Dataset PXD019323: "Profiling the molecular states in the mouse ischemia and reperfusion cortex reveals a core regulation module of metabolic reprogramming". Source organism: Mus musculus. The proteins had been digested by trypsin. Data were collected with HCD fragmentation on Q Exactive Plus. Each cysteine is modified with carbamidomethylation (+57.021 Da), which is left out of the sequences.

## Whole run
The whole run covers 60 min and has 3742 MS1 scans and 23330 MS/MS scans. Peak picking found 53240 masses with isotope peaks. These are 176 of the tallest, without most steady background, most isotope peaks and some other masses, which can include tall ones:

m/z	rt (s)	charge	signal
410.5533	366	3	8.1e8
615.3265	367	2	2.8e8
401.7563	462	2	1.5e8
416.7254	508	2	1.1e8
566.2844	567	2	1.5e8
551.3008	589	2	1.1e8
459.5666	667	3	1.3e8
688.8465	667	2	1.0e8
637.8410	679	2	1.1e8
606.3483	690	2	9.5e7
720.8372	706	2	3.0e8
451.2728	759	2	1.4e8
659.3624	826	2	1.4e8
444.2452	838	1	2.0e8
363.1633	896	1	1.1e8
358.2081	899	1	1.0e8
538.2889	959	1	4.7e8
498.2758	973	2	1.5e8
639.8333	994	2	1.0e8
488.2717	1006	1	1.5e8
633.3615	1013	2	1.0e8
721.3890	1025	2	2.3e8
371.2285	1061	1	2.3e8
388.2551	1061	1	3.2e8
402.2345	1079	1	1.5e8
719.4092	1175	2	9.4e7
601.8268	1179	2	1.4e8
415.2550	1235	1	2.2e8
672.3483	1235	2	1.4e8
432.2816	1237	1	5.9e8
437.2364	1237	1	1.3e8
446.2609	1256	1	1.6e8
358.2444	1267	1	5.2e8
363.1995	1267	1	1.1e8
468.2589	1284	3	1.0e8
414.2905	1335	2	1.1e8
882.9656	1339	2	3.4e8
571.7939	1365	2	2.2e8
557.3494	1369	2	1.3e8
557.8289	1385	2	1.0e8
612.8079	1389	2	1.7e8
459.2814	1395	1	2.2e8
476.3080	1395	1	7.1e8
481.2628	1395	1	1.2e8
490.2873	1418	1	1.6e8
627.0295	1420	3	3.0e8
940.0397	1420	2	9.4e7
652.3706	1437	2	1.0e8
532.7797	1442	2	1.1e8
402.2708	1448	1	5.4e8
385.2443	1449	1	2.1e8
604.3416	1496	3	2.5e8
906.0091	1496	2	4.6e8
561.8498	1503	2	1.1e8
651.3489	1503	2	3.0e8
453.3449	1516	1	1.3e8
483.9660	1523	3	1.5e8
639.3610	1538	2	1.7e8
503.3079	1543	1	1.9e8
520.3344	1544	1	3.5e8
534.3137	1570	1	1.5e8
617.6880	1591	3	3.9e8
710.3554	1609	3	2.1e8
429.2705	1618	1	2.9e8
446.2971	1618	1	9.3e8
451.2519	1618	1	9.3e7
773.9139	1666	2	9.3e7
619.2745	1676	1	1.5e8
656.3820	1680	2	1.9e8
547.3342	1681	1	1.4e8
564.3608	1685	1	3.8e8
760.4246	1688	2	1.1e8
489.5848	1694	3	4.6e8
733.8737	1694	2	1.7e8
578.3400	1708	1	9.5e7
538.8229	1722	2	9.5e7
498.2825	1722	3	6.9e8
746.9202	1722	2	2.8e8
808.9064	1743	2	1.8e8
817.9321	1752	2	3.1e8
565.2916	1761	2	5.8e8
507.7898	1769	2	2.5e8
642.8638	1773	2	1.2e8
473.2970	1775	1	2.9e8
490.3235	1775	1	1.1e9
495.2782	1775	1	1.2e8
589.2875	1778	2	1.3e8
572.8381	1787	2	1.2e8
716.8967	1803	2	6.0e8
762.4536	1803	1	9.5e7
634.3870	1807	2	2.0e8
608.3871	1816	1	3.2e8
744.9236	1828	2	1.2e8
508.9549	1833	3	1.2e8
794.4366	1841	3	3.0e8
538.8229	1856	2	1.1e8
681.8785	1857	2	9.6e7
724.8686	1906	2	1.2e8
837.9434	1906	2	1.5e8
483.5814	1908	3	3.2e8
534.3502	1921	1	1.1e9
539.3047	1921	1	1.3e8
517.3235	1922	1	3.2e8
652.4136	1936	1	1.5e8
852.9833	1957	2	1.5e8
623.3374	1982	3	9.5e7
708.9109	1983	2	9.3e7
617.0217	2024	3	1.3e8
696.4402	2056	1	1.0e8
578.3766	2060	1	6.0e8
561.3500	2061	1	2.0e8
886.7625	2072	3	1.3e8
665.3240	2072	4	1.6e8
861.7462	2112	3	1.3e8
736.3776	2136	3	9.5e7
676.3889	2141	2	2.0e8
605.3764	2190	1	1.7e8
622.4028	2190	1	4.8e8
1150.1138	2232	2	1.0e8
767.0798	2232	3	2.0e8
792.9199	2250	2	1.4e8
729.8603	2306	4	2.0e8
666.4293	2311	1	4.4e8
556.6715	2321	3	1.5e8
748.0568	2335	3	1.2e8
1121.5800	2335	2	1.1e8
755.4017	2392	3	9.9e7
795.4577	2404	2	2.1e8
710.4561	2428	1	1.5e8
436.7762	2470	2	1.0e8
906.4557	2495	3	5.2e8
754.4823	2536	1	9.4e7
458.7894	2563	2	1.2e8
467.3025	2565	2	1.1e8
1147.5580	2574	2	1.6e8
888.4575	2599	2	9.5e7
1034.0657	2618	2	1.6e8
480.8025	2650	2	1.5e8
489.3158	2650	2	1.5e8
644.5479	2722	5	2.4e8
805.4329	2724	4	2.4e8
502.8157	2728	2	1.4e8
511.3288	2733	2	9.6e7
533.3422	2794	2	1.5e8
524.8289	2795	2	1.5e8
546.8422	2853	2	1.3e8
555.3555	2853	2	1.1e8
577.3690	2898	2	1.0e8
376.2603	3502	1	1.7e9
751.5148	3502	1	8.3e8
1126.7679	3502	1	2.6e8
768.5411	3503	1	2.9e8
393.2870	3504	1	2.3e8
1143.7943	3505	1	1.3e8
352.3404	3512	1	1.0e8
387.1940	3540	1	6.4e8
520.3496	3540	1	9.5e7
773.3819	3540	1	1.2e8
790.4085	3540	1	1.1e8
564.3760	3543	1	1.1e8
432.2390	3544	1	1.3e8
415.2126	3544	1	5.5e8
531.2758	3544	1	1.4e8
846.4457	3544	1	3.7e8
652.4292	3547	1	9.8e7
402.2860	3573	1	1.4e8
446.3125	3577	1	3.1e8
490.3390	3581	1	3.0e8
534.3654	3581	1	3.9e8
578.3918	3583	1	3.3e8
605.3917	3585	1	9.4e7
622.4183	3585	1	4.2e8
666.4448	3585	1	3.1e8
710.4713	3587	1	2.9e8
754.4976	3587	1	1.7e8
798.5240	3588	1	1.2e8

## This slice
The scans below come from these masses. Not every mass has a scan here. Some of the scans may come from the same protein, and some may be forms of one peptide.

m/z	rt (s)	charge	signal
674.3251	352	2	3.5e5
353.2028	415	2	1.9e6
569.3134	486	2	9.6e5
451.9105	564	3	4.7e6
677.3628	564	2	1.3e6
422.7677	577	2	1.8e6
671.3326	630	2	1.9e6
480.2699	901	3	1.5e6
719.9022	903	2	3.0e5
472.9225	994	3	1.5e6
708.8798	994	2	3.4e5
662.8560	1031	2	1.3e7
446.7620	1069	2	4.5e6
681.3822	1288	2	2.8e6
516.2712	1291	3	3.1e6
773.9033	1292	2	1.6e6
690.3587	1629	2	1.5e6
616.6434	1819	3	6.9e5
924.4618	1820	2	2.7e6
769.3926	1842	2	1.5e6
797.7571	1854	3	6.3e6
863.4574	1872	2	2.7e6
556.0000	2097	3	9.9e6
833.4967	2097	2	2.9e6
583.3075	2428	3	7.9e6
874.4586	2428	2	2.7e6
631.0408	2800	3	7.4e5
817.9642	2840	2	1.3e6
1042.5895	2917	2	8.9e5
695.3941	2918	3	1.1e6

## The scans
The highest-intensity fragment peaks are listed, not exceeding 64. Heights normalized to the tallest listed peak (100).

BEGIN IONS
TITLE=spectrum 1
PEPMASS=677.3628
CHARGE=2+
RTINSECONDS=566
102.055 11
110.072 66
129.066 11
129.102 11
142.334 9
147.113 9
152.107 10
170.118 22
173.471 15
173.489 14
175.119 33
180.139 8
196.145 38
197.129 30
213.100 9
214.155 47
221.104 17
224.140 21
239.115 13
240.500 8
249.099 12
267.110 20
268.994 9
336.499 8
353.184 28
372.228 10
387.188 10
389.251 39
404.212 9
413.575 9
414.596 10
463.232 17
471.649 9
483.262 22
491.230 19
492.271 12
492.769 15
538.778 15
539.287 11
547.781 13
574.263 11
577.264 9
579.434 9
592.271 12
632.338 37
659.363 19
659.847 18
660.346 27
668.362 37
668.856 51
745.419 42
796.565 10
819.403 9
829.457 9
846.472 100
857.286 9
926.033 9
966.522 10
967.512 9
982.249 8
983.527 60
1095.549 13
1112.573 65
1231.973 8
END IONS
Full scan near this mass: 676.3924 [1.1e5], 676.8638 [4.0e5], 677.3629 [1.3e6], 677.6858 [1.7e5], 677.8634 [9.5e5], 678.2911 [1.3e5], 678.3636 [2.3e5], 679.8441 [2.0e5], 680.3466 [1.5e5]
First choice: QIEHTLNEK(hib)R (90%)
Peak assignments:
mz,ion
175.12,y(1)
389.25,y(2)
632.34,y(4)
745.42,y(5)
846.47,y(6)
983.53,y(7)
492.27,y(7)++
1112.57,y(8)
372.23,y(2)-NH3
483.26,y(7)-H2O++
1095.55,y(8)-NH3
547.78,y(8)-H2O++
224.14,b(2)-H2O
353.18,b(3)-H2O
491.23,b(4)-NH3
592.27,b(5)-NH3
819.40,b(7)-NH3
214.16,a(2)
668.36,prec-H2O++
221.10,int(HT-H2O)
239.12,int(HT)
249.10,int(EH-H2O)
267.11,int(EH)
102.06,immonium E
110.07,immonium H

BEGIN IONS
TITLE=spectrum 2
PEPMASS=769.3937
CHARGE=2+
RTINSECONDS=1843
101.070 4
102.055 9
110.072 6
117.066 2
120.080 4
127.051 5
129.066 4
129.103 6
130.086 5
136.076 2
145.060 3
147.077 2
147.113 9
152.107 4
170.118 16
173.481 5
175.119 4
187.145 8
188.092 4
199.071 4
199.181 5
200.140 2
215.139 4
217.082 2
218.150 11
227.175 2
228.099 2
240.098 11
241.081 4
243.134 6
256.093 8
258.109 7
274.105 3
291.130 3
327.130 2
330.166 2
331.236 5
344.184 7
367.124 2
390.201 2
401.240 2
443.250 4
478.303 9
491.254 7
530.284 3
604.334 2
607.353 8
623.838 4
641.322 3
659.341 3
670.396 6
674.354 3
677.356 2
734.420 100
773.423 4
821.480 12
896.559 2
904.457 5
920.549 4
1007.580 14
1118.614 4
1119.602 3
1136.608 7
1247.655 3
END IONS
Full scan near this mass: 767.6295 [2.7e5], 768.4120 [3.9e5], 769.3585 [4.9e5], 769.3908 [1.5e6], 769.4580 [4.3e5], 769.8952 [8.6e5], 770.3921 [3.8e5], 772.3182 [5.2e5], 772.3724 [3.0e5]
First choice: GSEQESVK(hib)EFLAK (90%)
Peak assignments:
mz,ion
147.11,y(1)
218.15,y(2)
331.24,y(3)
478.30,y(4)
607.35,y(5)
821.48,y(6)
920.55,y(7)
1007.58,y(8)
145.06,b(2)
274.11,b(3)
129.10,y(1)-H2O
130.09,y(1)-NH3
200.14,y(2)-H2O
1118.61,y(9)-H2O
1119.60,y(9)-NH3
1247.66,y(10)-NH3
623.84,y(10)-H2O++
127.05,b(2)-H2O
256.09,b(3)-H2O
117.07,a(2)
390.20,int(EFL)
401.24,int(SVK(hib))
443.25,int(VK(hib)E)
491.25,int(K(hib)EF)
530.28,int(ESVK(hib))
604.33,int(K(hib)EFL)
101.07,immonium Q
102.06,immonium E
120.08,immonium F

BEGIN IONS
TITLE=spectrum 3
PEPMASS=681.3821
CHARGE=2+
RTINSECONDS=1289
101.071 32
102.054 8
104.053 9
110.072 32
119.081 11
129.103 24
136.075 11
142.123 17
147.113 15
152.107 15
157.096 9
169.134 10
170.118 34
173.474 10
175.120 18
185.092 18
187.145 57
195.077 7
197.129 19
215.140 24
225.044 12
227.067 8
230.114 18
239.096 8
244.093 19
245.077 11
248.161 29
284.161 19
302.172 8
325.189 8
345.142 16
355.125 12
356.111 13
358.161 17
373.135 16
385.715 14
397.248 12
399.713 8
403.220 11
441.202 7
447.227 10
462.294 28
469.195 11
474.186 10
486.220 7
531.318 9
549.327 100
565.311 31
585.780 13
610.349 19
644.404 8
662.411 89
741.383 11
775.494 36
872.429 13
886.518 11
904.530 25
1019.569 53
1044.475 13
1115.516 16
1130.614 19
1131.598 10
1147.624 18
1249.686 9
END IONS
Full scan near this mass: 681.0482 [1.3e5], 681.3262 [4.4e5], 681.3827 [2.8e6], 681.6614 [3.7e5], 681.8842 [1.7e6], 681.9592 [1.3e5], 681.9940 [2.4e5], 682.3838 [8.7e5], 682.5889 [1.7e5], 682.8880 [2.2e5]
First choice: LTQDEIISK(hib)TK (90%)
Peak assignments:
mz,ion
147.11,y(1)
248.16,y(2)
462.29,y(3)
549.33,y(4)
662.41,y(5)
775.49,y(6)
904.53,y(7)
1019.57,y(8)
1147.62,y(9)
215.14,b(2)
129.10,y(1)-H2O
531.32,y(4)-H2O
644.40,y(5)-H2O
565.31,y(9)-H2O++
197.13,b(2)-H2O
325.19,b(3)-H2O
441.20,b(4)-NH3
187.15,a(2)
227.07,int(DE-H2O)
230.11,int(TQ)
244.09,int(QD)
245.08,int(DE)
284.16,int(SK(hib)-H2O)
302.17,int(SK(hib))
345.14,int(TQD)
355.13,int(QDE-H2O)
358.16,int(DEI)
373.14,int(QDE)
403.22,int(SK(hib)T)
474.19,int(TQDE)
486.22,int(QDEI)
101.07,immonium Q
102.05,immonium E

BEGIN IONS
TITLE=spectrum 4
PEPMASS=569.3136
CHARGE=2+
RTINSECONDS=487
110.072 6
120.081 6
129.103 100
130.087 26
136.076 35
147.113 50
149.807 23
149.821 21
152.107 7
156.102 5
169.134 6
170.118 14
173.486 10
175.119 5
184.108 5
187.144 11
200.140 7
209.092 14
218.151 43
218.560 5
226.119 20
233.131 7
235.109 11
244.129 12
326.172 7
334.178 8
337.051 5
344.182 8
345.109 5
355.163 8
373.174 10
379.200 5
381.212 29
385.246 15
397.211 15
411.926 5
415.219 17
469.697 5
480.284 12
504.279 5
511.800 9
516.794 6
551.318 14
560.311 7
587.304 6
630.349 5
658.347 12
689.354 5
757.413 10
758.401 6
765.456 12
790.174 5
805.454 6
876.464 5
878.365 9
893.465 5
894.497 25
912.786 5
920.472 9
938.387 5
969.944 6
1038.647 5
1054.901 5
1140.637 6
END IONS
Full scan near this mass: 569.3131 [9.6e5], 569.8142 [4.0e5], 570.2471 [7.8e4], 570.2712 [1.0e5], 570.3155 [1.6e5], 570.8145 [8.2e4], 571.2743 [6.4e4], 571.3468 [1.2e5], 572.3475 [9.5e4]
First choice: DKEK(hib)AVYAK (90%)
Peak assignments:
mz,ion
147.11,y(1)
218.15,y(2)
381.21,y(3)
480.28,y(4)
551.32,y(5)
765.46,y(6)
894.50,y(7)
511.80,y(8)++
244.13,b(2)
373.17,b(3)
587.30,b(4)
658.35,b(5)
757.41,b(6)
920.47,b(7)
129.10,y(1)-H2O
130.09,y(1)-NH3
200.14,y(2)-H2O
226.12,b(2)-H2O
355.16,b(3)-H2O
630.35,a(5)
560.31,prec-H2O++
235.11,int(YA)
326.17,int(EK(hib)-H2O)
334.18,int(AVY)
344.18,int(EK(hib))
385.25,int(K(hib)AV)
397.21,int(EK(hib)A-H2O)
415.22,int(EK(hib)A)
136.08,immonium Y

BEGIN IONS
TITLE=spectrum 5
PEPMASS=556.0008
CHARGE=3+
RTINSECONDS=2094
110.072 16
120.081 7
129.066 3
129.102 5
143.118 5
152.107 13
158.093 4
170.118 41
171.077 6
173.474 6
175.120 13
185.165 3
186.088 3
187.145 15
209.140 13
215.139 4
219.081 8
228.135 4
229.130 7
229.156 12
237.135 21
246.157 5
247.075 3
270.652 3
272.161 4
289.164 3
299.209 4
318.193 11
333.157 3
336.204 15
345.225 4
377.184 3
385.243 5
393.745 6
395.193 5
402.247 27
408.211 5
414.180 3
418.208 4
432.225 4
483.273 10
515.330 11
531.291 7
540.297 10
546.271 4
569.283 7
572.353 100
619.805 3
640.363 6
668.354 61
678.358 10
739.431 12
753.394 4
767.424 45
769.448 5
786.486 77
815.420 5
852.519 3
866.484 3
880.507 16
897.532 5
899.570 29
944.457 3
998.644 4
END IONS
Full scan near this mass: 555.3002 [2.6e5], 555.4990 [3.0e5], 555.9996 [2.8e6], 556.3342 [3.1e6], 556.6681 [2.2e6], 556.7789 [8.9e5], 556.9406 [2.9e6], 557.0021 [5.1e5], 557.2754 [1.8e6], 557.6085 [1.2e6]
First choice: HVVFGQVIK(hib)GLGVAR (90%)
Peak assignments:
mz,ion
175.12,y(1)
246.16,y(2)
345.23,y(3)
402.25,y(4)
515.33,y(5)
572.35,y(6)
786.49,y(7)
393.75,y(7)++
899.57,y(8)
998.64,y(9)
237.14,b(2)
336.20,b(3)
483.27,b(4)
540.30,b(5)
270.65,b(5)++
668.35,b(6)
767.42,b(7)
880.51,b(8)
158.09,y(1)-NH3
229.13,y(2)-NH3
318.19,b(3)-H2O
209.14,a(2)
640.36,a(6)
739.43,a(7)
186.09,int(GQ)
228.14,int(QV)
272.16,int(K(hib)G)
333.16,int(FGQ)
385.24,int(IK(hib)G)
432.23,int(VFGQ)
110.07,immonium H
120.08,immonium F

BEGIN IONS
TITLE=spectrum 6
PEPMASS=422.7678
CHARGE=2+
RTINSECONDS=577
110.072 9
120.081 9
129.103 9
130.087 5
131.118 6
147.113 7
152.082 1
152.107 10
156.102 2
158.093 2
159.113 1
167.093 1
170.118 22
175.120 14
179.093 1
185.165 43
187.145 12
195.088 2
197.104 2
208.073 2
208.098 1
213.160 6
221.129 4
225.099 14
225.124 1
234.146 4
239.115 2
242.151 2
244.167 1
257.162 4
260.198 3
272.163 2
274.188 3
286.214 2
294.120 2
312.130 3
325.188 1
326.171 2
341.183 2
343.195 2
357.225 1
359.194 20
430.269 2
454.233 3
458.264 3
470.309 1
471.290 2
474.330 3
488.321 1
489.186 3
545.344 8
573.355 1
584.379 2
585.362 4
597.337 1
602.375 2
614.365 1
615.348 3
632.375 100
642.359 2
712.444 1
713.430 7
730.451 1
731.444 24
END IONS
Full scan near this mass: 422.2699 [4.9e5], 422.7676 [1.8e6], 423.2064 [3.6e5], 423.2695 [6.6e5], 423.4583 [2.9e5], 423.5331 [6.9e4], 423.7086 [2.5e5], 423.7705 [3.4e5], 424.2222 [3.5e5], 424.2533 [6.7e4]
First choice: IVSGK(hib)VR (90%)
Peak assignments:
mz,ion
175.12,y(1)
274.19,y(2)
488.32,y(3)
545.34,y(4)
632.38,y(5)
731.44,y(6)
213.16,b(2)
158.09,y(1)-NH3
257.16,y(2)-NH3
470.31,y(3)-H2O
471.29,y(3)-NH3
614.37,y(5)-H2O
615.35,y(5)-NH3
713.43,y(6)-H2O
185.17,a(2)
244.17,int(GK(hib)-CO)
272.16,int(GK(hib))
341.18,int(SGK(hib)-H2O)
359.19,int(SGK(hib))
458.26,int(VSGK(hib))

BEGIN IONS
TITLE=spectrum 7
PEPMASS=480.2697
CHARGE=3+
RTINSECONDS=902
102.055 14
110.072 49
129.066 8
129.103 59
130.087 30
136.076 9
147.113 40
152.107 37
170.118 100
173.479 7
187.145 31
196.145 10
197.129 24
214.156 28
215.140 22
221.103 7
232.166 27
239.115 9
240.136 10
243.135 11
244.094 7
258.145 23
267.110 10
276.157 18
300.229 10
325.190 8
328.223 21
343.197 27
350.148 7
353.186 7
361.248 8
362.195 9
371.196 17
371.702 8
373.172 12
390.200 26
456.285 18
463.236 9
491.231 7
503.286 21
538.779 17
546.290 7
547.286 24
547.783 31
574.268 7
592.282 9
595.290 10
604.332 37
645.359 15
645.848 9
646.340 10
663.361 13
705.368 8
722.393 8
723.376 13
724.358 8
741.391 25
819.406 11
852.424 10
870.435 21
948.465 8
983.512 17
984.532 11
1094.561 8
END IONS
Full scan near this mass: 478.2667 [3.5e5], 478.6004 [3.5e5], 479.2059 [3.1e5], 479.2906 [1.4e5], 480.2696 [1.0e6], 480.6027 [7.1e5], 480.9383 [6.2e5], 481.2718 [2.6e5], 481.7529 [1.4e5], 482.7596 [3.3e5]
First choice: LK(hib)QIEHTLNEK (90%)
Peak assignments:
mz,ion
147.11,y(1)
276.16,y(2)
390.20,y(3)
503.29,y(4)
604.33,y(5)
741.39,y(6)
371.20,y(6)++
870.44,y(7)
983.51,y(8)
663.36,y(10)++
328.22,b(2)
456.29,b(3)
129.10,y(1)-H2O
130.09,y(1)-NH3
258.15,y(2)-H2O
373.17,y(3)-NH3
723.38,y(6)-H2O
724.36,y(6)-NH3
362.20,y(6)-H2O++
852.42,y(7)-H2O
1094.56,y(9)-NH3
547.29,y(9)-H2O++
547.78,y(9)-NH3++
300.23,a(2)
187.15,int(TL-CO)
197.13,int(TL-H2O)
215.14,int(TL)
221.10,int(HT-H2O)
239.12,int(HT)
243.14,int(IE)
244.09,int(NE)
267.11,int(EH)
343.20,int(K(hib)Q)
102.06,immonium E
110.07,immonium H

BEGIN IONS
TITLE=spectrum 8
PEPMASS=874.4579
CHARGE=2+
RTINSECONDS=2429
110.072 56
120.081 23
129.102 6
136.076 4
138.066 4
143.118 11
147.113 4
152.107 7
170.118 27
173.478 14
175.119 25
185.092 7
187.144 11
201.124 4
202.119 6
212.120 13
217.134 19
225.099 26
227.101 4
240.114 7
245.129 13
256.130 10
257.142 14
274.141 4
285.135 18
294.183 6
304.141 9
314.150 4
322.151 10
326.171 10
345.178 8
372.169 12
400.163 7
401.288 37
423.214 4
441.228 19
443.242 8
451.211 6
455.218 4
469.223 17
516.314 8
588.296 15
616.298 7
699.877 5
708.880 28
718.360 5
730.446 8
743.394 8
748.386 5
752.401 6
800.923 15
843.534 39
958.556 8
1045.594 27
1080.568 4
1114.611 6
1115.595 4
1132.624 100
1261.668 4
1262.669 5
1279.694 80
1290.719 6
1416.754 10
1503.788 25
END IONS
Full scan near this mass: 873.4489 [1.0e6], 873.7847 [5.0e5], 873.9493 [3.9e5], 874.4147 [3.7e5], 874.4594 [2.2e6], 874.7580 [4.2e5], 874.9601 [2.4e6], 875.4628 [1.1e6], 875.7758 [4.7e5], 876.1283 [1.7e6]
First choice: FPSHFSSDLK(hib)DLLR (90%)
Peak assignments:
mz,ion
175.12,y(1)
401.29,y(3)
516.31,y(4)
730.45,y(5)
843.53,y(6)
958.56,y(7)
1045.59,y(8)
1132.62,y(9)
1279.69,y(10)
1416.75,y(11)
708.88,y(11)++
1503.79,y(12)
752.40,y(12)++
800.92,y(13)++
245.13,b(2)
469.22,b(4)
1114.61,y(9)-H2O
1115.60,y(9)-NH3
1262.67,y(10)-NH3
699.88,y(11)-H2O++
743.39,y(12)-H2O++
314.15,b(3)-H2O
451.21,b(4)-H2O
217.13,a(2)
441.23,a(4)
185.09,int(PS)
225.10,int(SH)
257.14,int(HF-CO)
285.14,int(HF)
304.14,int(PSH-H2O)
322.15,int(PSH)
372.17,int(SHF)
110.07,immonium H
120.08,immonium F

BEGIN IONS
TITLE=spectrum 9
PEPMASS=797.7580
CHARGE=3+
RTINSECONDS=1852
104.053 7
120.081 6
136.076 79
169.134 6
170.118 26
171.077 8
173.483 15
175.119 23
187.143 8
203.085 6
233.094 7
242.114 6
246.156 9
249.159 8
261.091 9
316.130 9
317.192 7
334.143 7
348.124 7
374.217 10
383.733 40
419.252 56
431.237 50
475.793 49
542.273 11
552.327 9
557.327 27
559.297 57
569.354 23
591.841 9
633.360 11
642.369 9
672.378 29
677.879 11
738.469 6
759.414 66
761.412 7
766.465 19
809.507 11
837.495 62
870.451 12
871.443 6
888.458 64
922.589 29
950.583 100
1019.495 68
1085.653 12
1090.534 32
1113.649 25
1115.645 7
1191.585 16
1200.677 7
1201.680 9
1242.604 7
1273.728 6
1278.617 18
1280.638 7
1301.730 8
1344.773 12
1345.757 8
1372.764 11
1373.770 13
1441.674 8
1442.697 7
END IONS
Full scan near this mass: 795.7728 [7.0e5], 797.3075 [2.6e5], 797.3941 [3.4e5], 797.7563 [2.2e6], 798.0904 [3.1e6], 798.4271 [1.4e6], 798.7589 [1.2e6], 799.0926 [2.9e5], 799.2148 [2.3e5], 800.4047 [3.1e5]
First choice: RPVAQK(hib)ALYSTAMESIQGGAAR (90%)
Peak assignments:
mz,ion
175.12,y(1)
246.16,y(2)
317.19,y(3)
374.22,y(4)
431.24,y(5)
559.30,y(6)
672.38,y(7)
759.41,y(8)
888.46,y(9)
1019.50,y(10)
1090.53,y(11)
1191.59,y(12)
1278.62,y(13)
1441.67,y(14)
552.33,b(5)
766.47,b(6)
383.73,b(6)++
837.50,b(7)
419.25,b(7)++
950.58,b(8)
475.79,b(8)++
1113.65,b(9)
557.33,b(9)++
1200.68,b(10)
1301.73,b(11)
1372.76,b(12)
542.27,y(6)-NH3
870.45,y(9)-H2O
591.84,b(10)-H2O++
642.37,b(11)-H2O++
677.88,b(12)-H2O++
738.47,a(6)
809.51,a(7)
922.59,a(8)
1085.65,a(9)
1273.73,a(11)
1344.77,a(12)
203.09,int(AM)
261.09,int(ME)
348.12,int(MES)
104.05,immonium M
136.08,immonium Y
1201.68,b(10) isotope
1373.77,b(12) isotope

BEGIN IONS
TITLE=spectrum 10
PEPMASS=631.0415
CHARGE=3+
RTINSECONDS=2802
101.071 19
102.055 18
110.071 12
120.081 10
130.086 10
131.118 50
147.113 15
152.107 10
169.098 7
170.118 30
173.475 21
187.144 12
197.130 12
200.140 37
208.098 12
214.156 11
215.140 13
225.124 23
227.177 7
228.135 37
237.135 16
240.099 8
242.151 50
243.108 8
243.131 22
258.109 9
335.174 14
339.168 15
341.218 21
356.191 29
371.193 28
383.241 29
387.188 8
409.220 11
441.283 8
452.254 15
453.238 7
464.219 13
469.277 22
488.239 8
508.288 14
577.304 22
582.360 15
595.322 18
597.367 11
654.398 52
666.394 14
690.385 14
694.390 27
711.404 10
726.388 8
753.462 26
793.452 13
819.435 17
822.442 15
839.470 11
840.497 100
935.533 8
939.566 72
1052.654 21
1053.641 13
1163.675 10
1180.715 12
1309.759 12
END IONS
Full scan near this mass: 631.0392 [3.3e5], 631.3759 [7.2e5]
First choice: LQNILEQIVSVGK(hib)HVK (90%)
Peak assignments:
mz,ion
147.11,y(1)
383.24,y(3)
597.37,y(4)
654.40,y(5)
753.46,y(6)
840.50,y(7)
939.57,y(8)
1052.65,y(9)
1180.72,y(10)
1309.76,y(11)
242.15,b(2)
356.19,b(3)
469.28,b(4)
582.36,b(5)
711.40,b(6)
839.47,b(7)
130.09,y(1)-NH3
1163.68,y(10)-NH3
225.12,b(2)-NH3
339.17,b(3)-NH3
452.25,b(4)-NH3
694.39,b(6)-NH3
822.44,b(7)-NH3
935.53,b(8)-NH3
214.16,a(2)
441.28,a(4)
200.14,int(NI-CO)
227.18,int(IL)
228.14,int(NI)
237.14,int(HV)
240.10,int(EQ-H2O)
243.11,int(QN)
258.11,int(EQ)
341.22,int(NIL)
371.19,int(LEQ)
409.22,int(GK(hib)H)
508.29,int(VGK(hib)H)
101.07,immonium Q
102.06,immonium E
110.07,immonium H

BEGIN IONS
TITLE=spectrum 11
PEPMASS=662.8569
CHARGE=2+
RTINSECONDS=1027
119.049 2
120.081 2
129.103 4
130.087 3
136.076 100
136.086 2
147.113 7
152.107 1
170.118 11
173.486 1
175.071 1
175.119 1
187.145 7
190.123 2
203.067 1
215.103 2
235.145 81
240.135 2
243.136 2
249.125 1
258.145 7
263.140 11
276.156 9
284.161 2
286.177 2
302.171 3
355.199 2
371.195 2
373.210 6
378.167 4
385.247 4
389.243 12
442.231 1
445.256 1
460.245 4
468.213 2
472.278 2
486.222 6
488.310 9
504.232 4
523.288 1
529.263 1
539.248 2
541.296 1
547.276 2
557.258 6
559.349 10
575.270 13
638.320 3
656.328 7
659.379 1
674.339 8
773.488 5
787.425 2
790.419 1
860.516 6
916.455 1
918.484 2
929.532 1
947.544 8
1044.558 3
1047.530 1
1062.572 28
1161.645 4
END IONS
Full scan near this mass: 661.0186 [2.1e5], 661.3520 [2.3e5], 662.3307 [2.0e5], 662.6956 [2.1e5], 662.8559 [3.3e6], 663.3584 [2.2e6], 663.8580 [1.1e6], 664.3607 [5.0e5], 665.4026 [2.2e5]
First choice: YVDSSK(hib)AVIEK (90%)
Peak assignments:
mz,ion
147.11,y(1)
276.16,y(2)
389.24,y(3)
488.31,y(4)
559.35,y(5)
773.49,y(6)
860.52,y(7)
947.54,y(8)
1062.57,y(9)
1161.65,y(10)
263.14,b(2)
378.17,b(3)
129.10,y(1)-H2O
130.09,y(1)-NH3
258.15,y(2)-H2O
929.53,y(8)-H2O
1044.56,y(9)-H2O
235.15,a(2)
175.07,int(SS)
203.07,int(DS)
215.10,int(VD)
243.14,int(IE)
284.16,int(SK(hib)-H2O)
286.18,int(K(hib)A)
302.17,int(SK(hib))
355.20,int(SK(hib)A-H2O)
373.21,int(SK(hib)A)
385.25,int(K(hib)AV)
460.25,int(SSK(hib)A)
472.28,int(SK(hib)AV)
504.23,int(DSSK(hib))
136.08,immonium Y

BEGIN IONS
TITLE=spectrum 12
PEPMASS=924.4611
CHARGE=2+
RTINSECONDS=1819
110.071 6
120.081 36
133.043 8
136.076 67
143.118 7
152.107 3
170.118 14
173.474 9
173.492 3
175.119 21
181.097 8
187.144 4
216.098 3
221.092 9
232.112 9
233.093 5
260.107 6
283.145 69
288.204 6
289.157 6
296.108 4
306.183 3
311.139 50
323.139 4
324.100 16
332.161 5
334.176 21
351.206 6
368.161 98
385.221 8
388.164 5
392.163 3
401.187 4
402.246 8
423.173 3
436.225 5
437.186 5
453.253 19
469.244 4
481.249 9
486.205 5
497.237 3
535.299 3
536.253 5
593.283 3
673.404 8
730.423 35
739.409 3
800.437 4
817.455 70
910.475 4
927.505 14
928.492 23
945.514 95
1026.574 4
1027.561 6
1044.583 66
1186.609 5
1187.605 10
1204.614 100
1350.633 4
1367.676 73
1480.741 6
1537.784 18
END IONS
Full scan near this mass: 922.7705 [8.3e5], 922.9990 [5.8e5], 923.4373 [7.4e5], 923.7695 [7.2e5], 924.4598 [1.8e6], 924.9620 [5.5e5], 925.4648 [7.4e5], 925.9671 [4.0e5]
First choice: FYGLYCVQSGGK(hib)NIR (90%)
Peak assignments:
mz,ion
175.12,y(1)
288.20,y(2)
402.25,y(3)
673.40,y(5)
730.42,y(6)
817.46,y(7)
945.51,y(8)
1044.58,y(9)
1204.61,y(10)
1367.68,y(11)
1537.78,y(13)
311.14,b(2)
368.16,b(3)
481.25,b(4)
385.22,y(3)-NH3
927.51,y(8)-H2O
928.49,y(8)-NH3
1026.57,y(9)-H2O
1027.56,y(9)-NH3
1186.61,y(10)-H2O
283.15,a(2)
453.25,a(4)
216.10,int(QS)
221.09,int(YG)
232.11,int(CV-CO)
260.11,int(CV)
296.11,int(YC-CO)
324.10,int(YC)
334.18,int(YGL)
388.16,int(CVQ)
423.17,int(YCV)
437.19,int(LYC)
536.25,int(LYCV)
120.08,immonium F
133.04,immonium C(cam)
136.08,immonium Y

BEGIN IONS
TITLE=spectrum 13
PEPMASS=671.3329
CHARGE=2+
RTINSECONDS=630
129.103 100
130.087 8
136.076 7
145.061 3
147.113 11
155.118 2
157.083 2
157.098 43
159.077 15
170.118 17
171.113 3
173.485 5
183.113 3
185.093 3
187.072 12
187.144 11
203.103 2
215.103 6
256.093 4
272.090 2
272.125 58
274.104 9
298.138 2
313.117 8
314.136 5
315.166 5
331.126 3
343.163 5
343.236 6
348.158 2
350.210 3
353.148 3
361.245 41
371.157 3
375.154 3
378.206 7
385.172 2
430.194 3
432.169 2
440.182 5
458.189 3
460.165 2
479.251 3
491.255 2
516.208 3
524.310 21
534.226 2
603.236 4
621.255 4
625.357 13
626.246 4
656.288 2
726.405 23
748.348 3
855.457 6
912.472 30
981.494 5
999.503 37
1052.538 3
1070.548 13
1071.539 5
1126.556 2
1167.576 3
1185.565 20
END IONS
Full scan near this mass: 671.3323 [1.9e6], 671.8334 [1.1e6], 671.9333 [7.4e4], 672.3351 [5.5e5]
First choice: GVDASGETTYK(hib)K (90%)
Peak assignments:
mz,ion
147.11,y(1)
361.25,y(2)
524.31,y(3)
625.36,y(4)
726.41,y(5)
912.47,y(7)
999.50,y(8)
1070.55,y(9)
1185.57,y(10)
157.10,b(2)
272.13,b(3)
343.16,b(4)
430.19,b(5)
130.09,y(1)-NH3
343.24,y(2)-H2O
981.49,y(8)-H2O
491.26,y(8)-H2O++
1052.54,y(9)-H2O
129.10,a(2)
315.17,a(4)
145.06,int(SG)
159.08,int(AS)
185.09,int(TT-H2O)
187.07,int(DA)
203.10,int(TT)
215.10,int(VD)
256.09,int(DAS-H2O)
274.10,int(DAS)
331.13,int(DASG)
350.21,int(YK(hib)-CO)
375.15,int(SGET)
378.21,int(YK(hib))
479.25,int(TYK(hib))
136.08,immonium Y

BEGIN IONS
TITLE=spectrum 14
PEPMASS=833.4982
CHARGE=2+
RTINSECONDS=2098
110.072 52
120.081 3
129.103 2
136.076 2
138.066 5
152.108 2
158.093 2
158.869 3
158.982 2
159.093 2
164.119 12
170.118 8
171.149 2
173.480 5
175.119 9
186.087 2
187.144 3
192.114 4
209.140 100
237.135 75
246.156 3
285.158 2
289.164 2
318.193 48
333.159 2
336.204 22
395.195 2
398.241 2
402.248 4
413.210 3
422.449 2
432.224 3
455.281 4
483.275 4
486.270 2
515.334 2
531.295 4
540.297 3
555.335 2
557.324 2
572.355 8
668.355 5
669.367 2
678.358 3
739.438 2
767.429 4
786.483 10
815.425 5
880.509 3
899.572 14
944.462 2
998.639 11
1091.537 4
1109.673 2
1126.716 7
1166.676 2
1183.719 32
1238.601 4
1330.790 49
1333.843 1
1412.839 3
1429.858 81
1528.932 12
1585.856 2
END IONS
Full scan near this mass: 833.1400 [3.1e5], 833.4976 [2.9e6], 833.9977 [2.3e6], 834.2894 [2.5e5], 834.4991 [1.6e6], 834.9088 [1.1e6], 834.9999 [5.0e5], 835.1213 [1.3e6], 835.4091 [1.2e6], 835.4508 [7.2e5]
The same neutral mass as scan 5, in a different charge state and at about the same time. Shared peaks include scan 5's y(1), y(2), y(4), y(5), y(6), y(7), y(8) and y(9).
First choice: HVVFGQVIK(hib)GLGVAR (90%)
Peak assignments:
mz,ion
175.12,y(1)
246.16,y(2)
402.25,y(4)
515.33,y(5)
572.36,y(6)
786.48,y(7)
899.57,y(8)
998.64,y(9)
1183.72,y(11)
1330.79,y(12)
1429.86,y(13)
1528.93,y(14)
237.14,b(2)
336.20,b(3)
483.28,b(4)
540.30,b(5)
668.36,b(6)
767.43,b(7)
880.51,b(8)
158.09,y(1)-NH3
555.34,y(6)-NH3
1109.67,y(10)-NH3
1412.84,y(13)-NH3
318.19,b(3)-H2O
209.14,a(2)
455.28,a(4)
186.09,int(GQ)
285.16,int(GQV)
333.16,int(FGQ)
398.24,int(GQVI)
432.22,int(VFGQ)
110.07,immonium H
120.08,immonium F

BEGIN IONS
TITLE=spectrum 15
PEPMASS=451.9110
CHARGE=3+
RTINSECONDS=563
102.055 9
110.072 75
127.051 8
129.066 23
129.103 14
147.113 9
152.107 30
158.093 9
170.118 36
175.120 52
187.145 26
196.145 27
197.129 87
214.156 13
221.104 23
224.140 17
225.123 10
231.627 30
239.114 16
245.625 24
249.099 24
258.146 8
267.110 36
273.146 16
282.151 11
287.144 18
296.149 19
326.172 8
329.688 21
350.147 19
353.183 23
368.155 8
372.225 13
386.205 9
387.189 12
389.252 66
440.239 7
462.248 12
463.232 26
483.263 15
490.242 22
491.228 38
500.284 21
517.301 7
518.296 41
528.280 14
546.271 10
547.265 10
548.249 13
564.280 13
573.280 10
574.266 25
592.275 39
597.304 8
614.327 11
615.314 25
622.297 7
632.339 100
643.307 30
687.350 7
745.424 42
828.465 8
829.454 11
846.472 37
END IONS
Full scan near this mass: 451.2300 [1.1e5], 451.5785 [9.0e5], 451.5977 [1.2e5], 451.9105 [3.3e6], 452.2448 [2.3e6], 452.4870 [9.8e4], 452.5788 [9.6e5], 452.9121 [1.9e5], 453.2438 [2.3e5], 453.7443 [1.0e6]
The same neutral mass as scan 1, at another charge and at about the same time. Recurring here: scan 1's y(1), y(2), y(4), y(5) and y(6).
First choice: QIEHTLNEK(hib)R (90%)
Peak assignments:
mz,ion
175.12,y(1)
389.25,y(2)
518.30,y(3)
632.34,y(4)
745.42,y(5)
846.47,y(6)
158.09,y(1)-NH3
372.23,y(2)-NH3
500.28,y(3)-H2O
614.33,y(4)-H2O
615.31,y(4)-NH3
828.47,y(6)-H2O
483.26,y(7)-H2O++
224.14,b(2)-H2O
225.12,b(2)-NH3
353.18,b(3)-H2O
490.24,b(4)-H2O
491.23,b(4)-NH3
245.63,b(4)-H2O++
592.28,b(5)-NH3
296.15,b(5)-H2O++
214.16,a(2)
221.10,int(HT-H2O)
239.11,int(HT)
249.10,int(EH-H2O)
267.11,int(EH)
102.06,immonium E
110.07,immonium H

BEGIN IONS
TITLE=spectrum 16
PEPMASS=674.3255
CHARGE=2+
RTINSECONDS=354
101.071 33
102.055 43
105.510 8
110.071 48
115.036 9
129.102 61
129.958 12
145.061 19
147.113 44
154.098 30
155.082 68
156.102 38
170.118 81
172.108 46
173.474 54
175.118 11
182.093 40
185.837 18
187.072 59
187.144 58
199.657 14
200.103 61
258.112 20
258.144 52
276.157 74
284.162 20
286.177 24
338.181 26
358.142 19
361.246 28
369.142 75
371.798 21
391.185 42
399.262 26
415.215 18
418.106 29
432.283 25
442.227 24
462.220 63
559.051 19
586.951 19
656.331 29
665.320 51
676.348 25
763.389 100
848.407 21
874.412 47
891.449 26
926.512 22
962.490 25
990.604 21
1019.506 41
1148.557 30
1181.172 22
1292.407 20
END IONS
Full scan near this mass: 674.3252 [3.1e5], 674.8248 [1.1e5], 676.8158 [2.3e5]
First choice: QAEGAQSK(hib)ADEK (90%)
Peak assignments:
mz,ion
147.11,y(1)
276.16,y(2)
391.19,y(3)
462.22,y(4)
676.35,y(5)
763.39,y(6)
891.45,y(7)
962.49,y(8)
1019.51,y(9)
1148.56,y(10)
200.10,b(2)
129.10,y(1)-H2O
258.14,y(2)-H2O
874.41,y(7)-NH3
182.09,b(2)-H2O
369.14,b(4)-NH3
101.07,a(1)
172.11,a(2)
665.32,prec-H2O++
187.07,int(EG)
258.11,int(AEG)
286.18,int(K(hib)A)
102.06,immonium E

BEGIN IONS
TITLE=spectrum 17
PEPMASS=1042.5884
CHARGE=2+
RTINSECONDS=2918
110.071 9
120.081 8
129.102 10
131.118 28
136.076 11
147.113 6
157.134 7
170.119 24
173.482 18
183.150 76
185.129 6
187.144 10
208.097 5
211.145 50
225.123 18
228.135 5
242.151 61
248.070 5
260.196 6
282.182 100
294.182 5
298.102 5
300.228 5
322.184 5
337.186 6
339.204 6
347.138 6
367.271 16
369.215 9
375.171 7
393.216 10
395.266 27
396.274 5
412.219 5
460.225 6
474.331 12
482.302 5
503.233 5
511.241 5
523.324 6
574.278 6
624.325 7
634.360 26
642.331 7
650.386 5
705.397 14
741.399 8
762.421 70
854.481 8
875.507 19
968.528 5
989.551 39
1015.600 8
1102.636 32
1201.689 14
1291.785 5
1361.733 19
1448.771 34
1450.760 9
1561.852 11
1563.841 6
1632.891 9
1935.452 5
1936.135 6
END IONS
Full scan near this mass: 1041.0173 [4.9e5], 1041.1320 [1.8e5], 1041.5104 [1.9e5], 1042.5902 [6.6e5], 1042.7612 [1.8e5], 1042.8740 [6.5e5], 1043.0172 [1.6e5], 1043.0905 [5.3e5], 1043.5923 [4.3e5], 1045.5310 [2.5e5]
First choice: LQPIALSCVLNIGACK(hib)LK (90%)
Peak assignments:
mz,ion
147.11,y(1)
260.20,y(2)
474.33,y(3)
634.36,y(4)
705.40,y(5)
762.42,y(6)
875.51,y(7)
989.55,y(8)
1102.64,y(9)
1201.69,y(10)
1361.73,y(11)
1448.77,y(12)
1561.85,y(13)
1632.89,y(14)
242.15,b(2)
339.20,b(3)
523.32,b(5)
129.10,y(1)-H2O
225.12,b(2)-NH3
157.13,int(IA-CO)
183.15,int(PI-CO)
185.13,int(IA)
211.15,int(PI)
228.14,int(LN)
248.07,int(SC)
282.18,int(PIA)
347.14,int(SCV)
375.17,int(CK(hib))
395.27,int(PIAL)
460.23,int(LSCV)
482.30,int(PIALS)
503.23,int(GACK(hib))
642.33,int(PIALSC)

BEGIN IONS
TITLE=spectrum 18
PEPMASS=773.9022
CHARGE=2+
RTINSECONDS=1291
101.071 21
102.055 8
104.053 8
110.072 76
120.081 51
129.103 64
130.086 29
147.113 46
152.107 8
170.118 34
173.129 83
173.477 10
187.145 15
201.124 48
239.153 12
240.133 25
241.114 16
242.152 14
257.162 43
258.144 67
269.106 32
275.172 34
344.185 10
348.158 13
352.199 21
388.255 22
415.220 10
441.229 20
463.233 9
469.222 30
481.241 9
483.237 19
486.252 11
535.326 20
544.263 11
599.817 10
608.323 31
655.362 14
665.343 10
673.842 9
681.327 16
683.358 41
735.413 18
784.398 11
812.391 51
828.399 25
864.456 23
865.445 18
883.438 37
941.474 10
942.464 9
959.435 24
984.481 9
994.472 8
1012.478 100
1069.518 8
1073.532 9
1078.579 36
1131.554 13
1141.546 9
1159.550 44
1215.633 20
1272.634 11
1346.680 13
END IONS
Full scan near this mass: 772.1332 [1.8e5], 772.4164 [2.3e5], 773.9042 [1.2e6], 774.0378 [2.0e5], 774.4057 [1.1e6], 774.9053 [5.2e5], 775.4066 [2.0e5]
First choice: TVMHK(hib)EAEFLQK (90%)
Peak assignments:
mz,ion
147.11,y(1)
275.17,y(2)
388.26,y(3)
535.33,y(4)
735.41,y(6)
864.46,y(7)
1078.58,y(8)
1215.63,y(9)
608.32,y(9)++
1346.68,y(10)
673.84,y(10)++
201.12,b(2)
469.22,b(4)
683.36,b(5)
812.39,b(6)
883.44,b(7)
1012.48,b(8)
1159.55,b(9)
1272.63,b(10)
129.10,y(1)-H2O
130.09,y(1)-NH3
257.16,y(2)-H2O
258.14,y(2)-NH3
599.82,y(9)-NH3++
665.34,b(5)-H2O
994.47,b(8)-H2O
1141.55,b(9)-H2O
173.13,a(2)
441.23,a(4)
655.36,a(5)
984.48,a(8)
1131.55,a(9)
241.11,int(MH-CO)
242.15,int(LQ)
269.11,int(MH)
344.19,int(K(hib)E)
348.16,int(AEF)
352.20,int(HK(hib))
415.22,int(K(hib)EA)
463.23,int(HK(hib)E-H2O)
481.24,int(HK(hib)E)
483.24,int(MHK(hib))
544.26,int(K(hib)EAE)
101.07,immonium Q
102.06,immonium E
104.05,immonium M
110.07,immonium H
120.08,immonium F

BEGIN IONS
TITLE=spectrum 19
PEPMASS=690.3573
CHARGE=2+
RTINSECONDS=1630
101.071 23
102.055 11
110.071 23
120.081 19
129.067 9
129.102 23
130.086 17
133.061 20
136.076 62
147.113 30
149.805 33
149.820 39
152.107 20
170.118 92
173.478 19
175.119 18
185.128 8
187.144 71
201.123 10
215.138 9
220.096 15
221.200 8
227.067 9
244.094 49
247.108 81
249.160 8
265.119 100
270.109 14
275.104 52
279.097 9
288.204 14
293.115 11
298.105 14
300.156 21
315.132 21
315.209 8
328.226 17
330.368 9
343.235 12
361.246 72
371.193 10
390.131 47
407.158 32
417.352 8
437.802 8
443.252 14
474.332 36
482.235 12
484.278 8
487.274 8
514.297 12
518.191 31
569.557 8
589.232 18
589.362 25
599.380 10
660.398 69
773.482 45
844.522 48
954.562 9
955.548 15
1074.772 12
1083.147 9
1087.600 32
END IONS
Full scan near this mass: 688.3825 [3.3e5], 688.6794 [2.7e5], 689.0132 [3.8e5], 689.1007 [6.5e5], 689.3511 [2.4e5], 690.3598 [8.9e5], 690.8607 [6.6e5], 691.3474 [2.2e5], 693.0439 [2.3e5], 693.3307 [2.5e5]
First choice: EYDQALADLK(hib)K (90%)
Peak assignments:
mz,ion
147.11,y(1)
361.25,y(2)
474.33,y(3)
589.36,y(4)
660.40,y(5)
773.48,y(6)
844.52,y(7)
1087.60,y(9)
293.12,b(2)
129.10,y(1)-H2O
130.09,y(1)-NH3
343.24,y(2)-H2O
954.56,y(8)-H2O
955.55,y(8)-NH3
275.10,b(2)-H2O
390.13,b(3)-H2O
518.19,b(4)-H2O
589.23,b(5)-H2O
102.06,a(1)
265.12,a(2)
185.13,int(AL)
244.09,int(DQ)
279.10,int(YD)
300.16,int(LAD)
315.13,int(DQA)
328.23,int(LK(hib))
371.19,int(ALAD)
407.16,int(YDQ)
443.25,int(DLK(hib))
101.07,immonium Q
136.08,immonium Y

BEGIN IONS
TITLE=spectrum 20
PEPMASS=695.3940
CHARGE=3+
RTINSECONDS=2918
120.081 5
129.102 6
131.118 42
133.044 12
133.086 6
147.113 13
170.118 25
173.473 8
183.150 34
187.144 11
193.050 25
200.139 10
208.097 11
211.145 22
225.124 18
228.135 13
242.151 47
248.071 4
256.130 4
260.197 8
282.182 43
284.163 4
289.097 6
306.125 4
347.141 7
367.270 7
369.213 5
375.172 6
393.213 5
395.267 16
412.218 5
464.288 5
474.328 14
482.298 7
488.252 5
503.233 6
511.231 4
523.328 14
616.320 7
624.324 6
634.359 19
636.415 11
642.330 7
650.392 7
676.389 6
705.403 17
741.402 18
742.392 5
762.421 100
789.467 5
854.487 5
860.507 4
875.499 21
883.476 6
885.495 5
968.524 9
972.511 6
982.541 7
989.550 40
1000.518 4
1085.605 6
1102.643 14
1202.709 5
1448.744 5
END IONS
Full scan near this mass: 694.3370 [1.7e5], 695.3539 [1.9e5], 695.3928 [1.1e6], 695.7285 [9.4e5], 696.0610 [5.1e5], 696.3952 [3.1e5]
Same neutral mass as scan 17, at another charge and at about the same time. Shared peaks include scan 17's y(3), y(4), y(5), y(6), y(7), y(8), y(9) and y(12).
First choice: LQPIALSCVLNIGACK(hib)LK (90%)
Peak assignments:
mz,ion
147.11,y(1)
260.20,y(2)
474.33,y(3)
634.36,y(4)
705.40,y(5)
762.42,y(6)
875.50,y(7)
989.55,y(8)
1102.64,y(9)
1448.74,y(12)
242.15,b(2)
523.33,b(5)
636.42,b(6)
883.48,b(8)
982.54,b(9)
129.10,y(1)-H2O
972.51,y(8)-NH3
1085.61,y(9)-NH3
225.12,b(2)-NH3
183.15,int(PI-CO)
200.14,int(LN-CO)
211.15,int(PI)
228.14,int(LN)
248.07,int(SC)
282.18,int(PIA)
289.10,int(GAC)
347.14,int(SCV)
375.17,int(CK(hib))
395.27,int(PIAL)
482.30,int(PIALS)
488.25,int(CK(hib)L)
503.23,int(GACK(hib))
642.33,int(PIALSC)
133.04,immonium C(cam)

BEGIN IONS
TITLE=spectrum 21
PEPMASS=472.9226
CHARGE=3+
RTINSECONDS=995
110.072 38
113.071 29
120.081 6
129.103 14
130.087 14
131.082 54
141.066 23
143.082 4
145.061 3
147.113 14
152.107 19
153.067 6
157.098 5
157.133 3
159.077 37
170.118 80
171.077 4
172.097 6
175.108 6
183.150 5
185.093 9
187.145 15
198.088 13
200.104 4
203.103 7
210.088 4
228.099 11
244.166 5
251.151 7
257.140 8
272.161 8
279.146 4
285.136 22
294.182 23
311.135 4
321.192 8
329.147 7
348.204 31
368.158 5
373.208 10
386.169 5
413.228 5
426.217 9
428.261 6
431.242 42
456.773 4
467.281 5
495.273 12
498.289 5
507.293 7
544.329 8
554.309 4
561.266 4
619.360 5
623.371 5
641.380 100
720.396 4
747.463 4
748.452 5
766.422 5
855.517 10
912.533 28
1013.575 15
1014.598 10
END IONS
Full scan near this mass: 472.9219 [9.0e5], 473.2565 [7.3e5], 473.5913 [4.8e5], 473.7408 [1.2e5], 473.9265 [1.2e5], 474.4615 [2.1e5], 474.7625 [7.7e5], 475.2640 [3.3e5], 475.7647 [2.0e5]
First choice: GTGSTTGK(hib)PLHFK (90%)
Peak assignments:
mz,ion
147.11,y(1)
294.18,y(2)
431.24,y(3)
544.33,y(4)
641.38,y(5)
321.19,y(5)++
855.52,y(6)
428.26,y(6)++
912.53,y(7)
456.77,y(7)++
1013.58,y(8)
507.29,y(8)++
159.08,b(2)
129.10,y(1)-H2O
130.09,y(1)-NH3
413.23,y(3)-H2O
498.29,y(8)-H2O++
141.07,b(2)-H2O
198.09,b(3)-H2O
386.17,b(5)-H2O
131.08,a(2)
145.06,int(GS)
175.11,int(TT-CO)
185.09,int(TT-H2O)
203.10,int(TT)
244.17,int(GK(hib)-CO)
251.15,int(LH)
257.14,int(HF-CO)
272.16,int(GK(hib))
285.14,int(HF)
348.20,int(PLH)
373.21,int(TGK(hib))
495.27,int(PLHF)
110.07,immonium H
120.08,immonium F

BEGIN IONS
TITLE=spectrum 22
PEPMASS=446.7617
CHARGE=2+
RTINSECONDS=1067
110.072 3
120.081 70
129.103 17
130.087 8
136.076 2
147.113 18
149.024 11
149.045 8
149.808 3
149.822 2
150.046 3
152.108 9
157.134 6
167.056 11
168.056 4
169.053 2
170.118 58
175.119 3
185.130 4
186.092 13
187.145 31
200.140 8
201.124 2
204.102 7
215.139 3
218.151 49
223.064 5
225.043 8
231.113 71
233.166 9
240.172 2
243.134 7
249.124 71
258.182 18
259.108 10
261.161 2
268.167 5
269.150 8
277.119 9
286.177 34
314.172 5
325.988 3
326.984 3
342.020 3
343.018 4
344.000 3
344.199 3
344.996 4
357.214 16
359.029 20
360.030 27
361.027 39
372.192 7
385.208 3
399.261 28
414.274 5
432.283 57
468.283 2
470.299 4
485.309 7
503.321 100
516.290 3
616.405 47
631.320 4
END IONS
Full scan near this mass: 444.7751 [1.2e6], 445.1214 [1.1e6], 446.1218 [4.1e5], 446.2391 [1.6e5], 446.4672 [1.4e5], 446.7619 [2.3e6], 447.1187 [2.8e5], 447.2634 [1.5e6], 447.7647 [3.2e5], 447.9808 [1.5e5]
First choice: EFLAK(hib)AK (90%)
Peak assignments:
mz,ion
147.11,y(1)
218.15,y(2)
432.28,y(3)
503.32,y(4)
616.41,y(5)
277.12,b(2)
129.10,y(1)-H2O
130.09,y(1)-NH3
200.14,y(2)-H2O
201.12,y(2)-NH3
414.27,y(3)-H2O
485.31,y(4)-H2O
259.11,b(2)-H2O
372.19,b(3)-H2O
249.12,a(2)
157.13,int(LA-CO)
185.13,int(LA)
233.17,int(FL-CO)
258.18,int(AK(hib)-CO)
261.16,int(FL)
286.18,int(AK(hib))
357.21,int(AK(hib)A)
399.26,int(LAK(hib))
470.30,int(LAK(hib)A)
120.08,immonium F

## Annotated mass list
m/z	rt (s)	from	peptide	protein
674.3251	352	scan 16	QAEGAQSK(hib)ADEK	Pip5k1c
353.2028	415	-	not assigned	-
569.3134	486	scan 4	DKEK(hib)AVYAK	Ppid
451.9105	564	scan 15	QIEHTLNEK(hib)R	Prkaca (or a close relative)
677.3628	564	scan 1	QIEHTLNEK(hib)R	Prkaca (or a close relative)
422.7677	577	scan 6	IVSGK(hib)VR	Prkaca (or a close relative)
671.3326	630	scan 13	GVDASGETTYK(hib)K	Pip5k1c
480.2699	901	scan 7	LK(hib)QIEHTLNEK	Prkaca (or a close relative)
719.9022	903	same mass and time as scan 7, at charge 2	LK(hib)QIEHTLNEK	Prkaca (or a close relative)
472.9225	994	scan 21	GTGSTTGK(hib)PLHFK	Ppid
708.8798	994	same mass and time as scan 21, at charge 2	GTGSTTGK(hib)PLHFK	Ppid
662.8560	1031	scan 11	YVDSSK(hib)AVIEK	Ppid
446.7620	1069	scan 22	EFLAK(hib)AK	Prkaca (or a close relative)
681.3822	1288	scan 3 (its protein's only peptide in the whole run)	LTQDEIISK(hib)TK	Klc1 (rests on one peptide)
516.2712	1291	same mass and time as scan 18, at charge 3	TVMHK(hib)EAEFLQK	Pip5k1c
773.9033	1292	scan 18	TVMHK(hib)EAEFLQK	Pip5k1c
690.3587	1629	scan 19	EYDQALADLK(hib)K	Ppid
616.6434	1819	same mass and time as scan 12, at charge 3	FYGLYCVQSGGK(hib)NIR	Pip5k1c
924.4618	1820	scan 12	FYGLYCVQSGGK(hib)NIR	Pip5k1c
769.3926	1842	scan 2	GSEQESVK(hib)EFLAK	Prkaca
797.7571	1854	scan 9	RPVAQK(hib)ALYSTAMESIQGGAAR	Pip5k1c
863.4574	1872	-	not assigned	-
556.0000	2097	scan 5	HVVFGQVIK(hib)GLGVAR	Ppid
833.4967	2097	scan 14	HVVFGQVIK(hib)GLGVAR	Ppid
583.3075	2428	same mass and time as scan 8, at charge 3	FPSHFSSDLK(hib)DLLR	Prkaca (or a close relative)
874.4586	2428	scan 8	FPSHFSSDLK(hib)DLLR	Prkaca (or a close relative)
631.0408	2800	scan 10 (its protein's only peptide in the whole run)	LQNILEQIVSVGK(hib)HVK	Gria4 (rests on one peptide)
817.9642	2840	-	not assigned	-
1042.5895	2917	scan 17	LQPIALSCVLNIGACK(hib)LK	Ppid
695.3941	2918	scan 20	LQPIALSCVLNIGACK(hib)LK	Ppid

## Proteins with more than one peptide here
- Scans 1, 2, 6, 7, 8, 15 and 22: 6 peptides of cAMP-dependent protein kinase catalytic subunit alpha (Prkaca, P05132). These scans cover residues 10-24, 83-94 and 251-271 of its 351 residues. 5 of the peptides could also come from a close relative.
- Scans 4, 5, 11, 14, 17, 19, 20 and 21: 6 peptides of Peptidyl-prolyl cis-trans isomerase D (Ppid, Q9CR16). These scans cover residues 57-69, 146-160, 252-262, 268-285, 322-332 and 359-367 of its 370 residues.
- Scans 9, 12, 13, 16 and 18: 5 peptides of Phosphatidylinositol 4-phosphate 5-kinase type-1 gamma (Pip5k1c, O70161). These scans cover residues 62-73, 189-200, 220-234 and 334-367 of its 661 residues.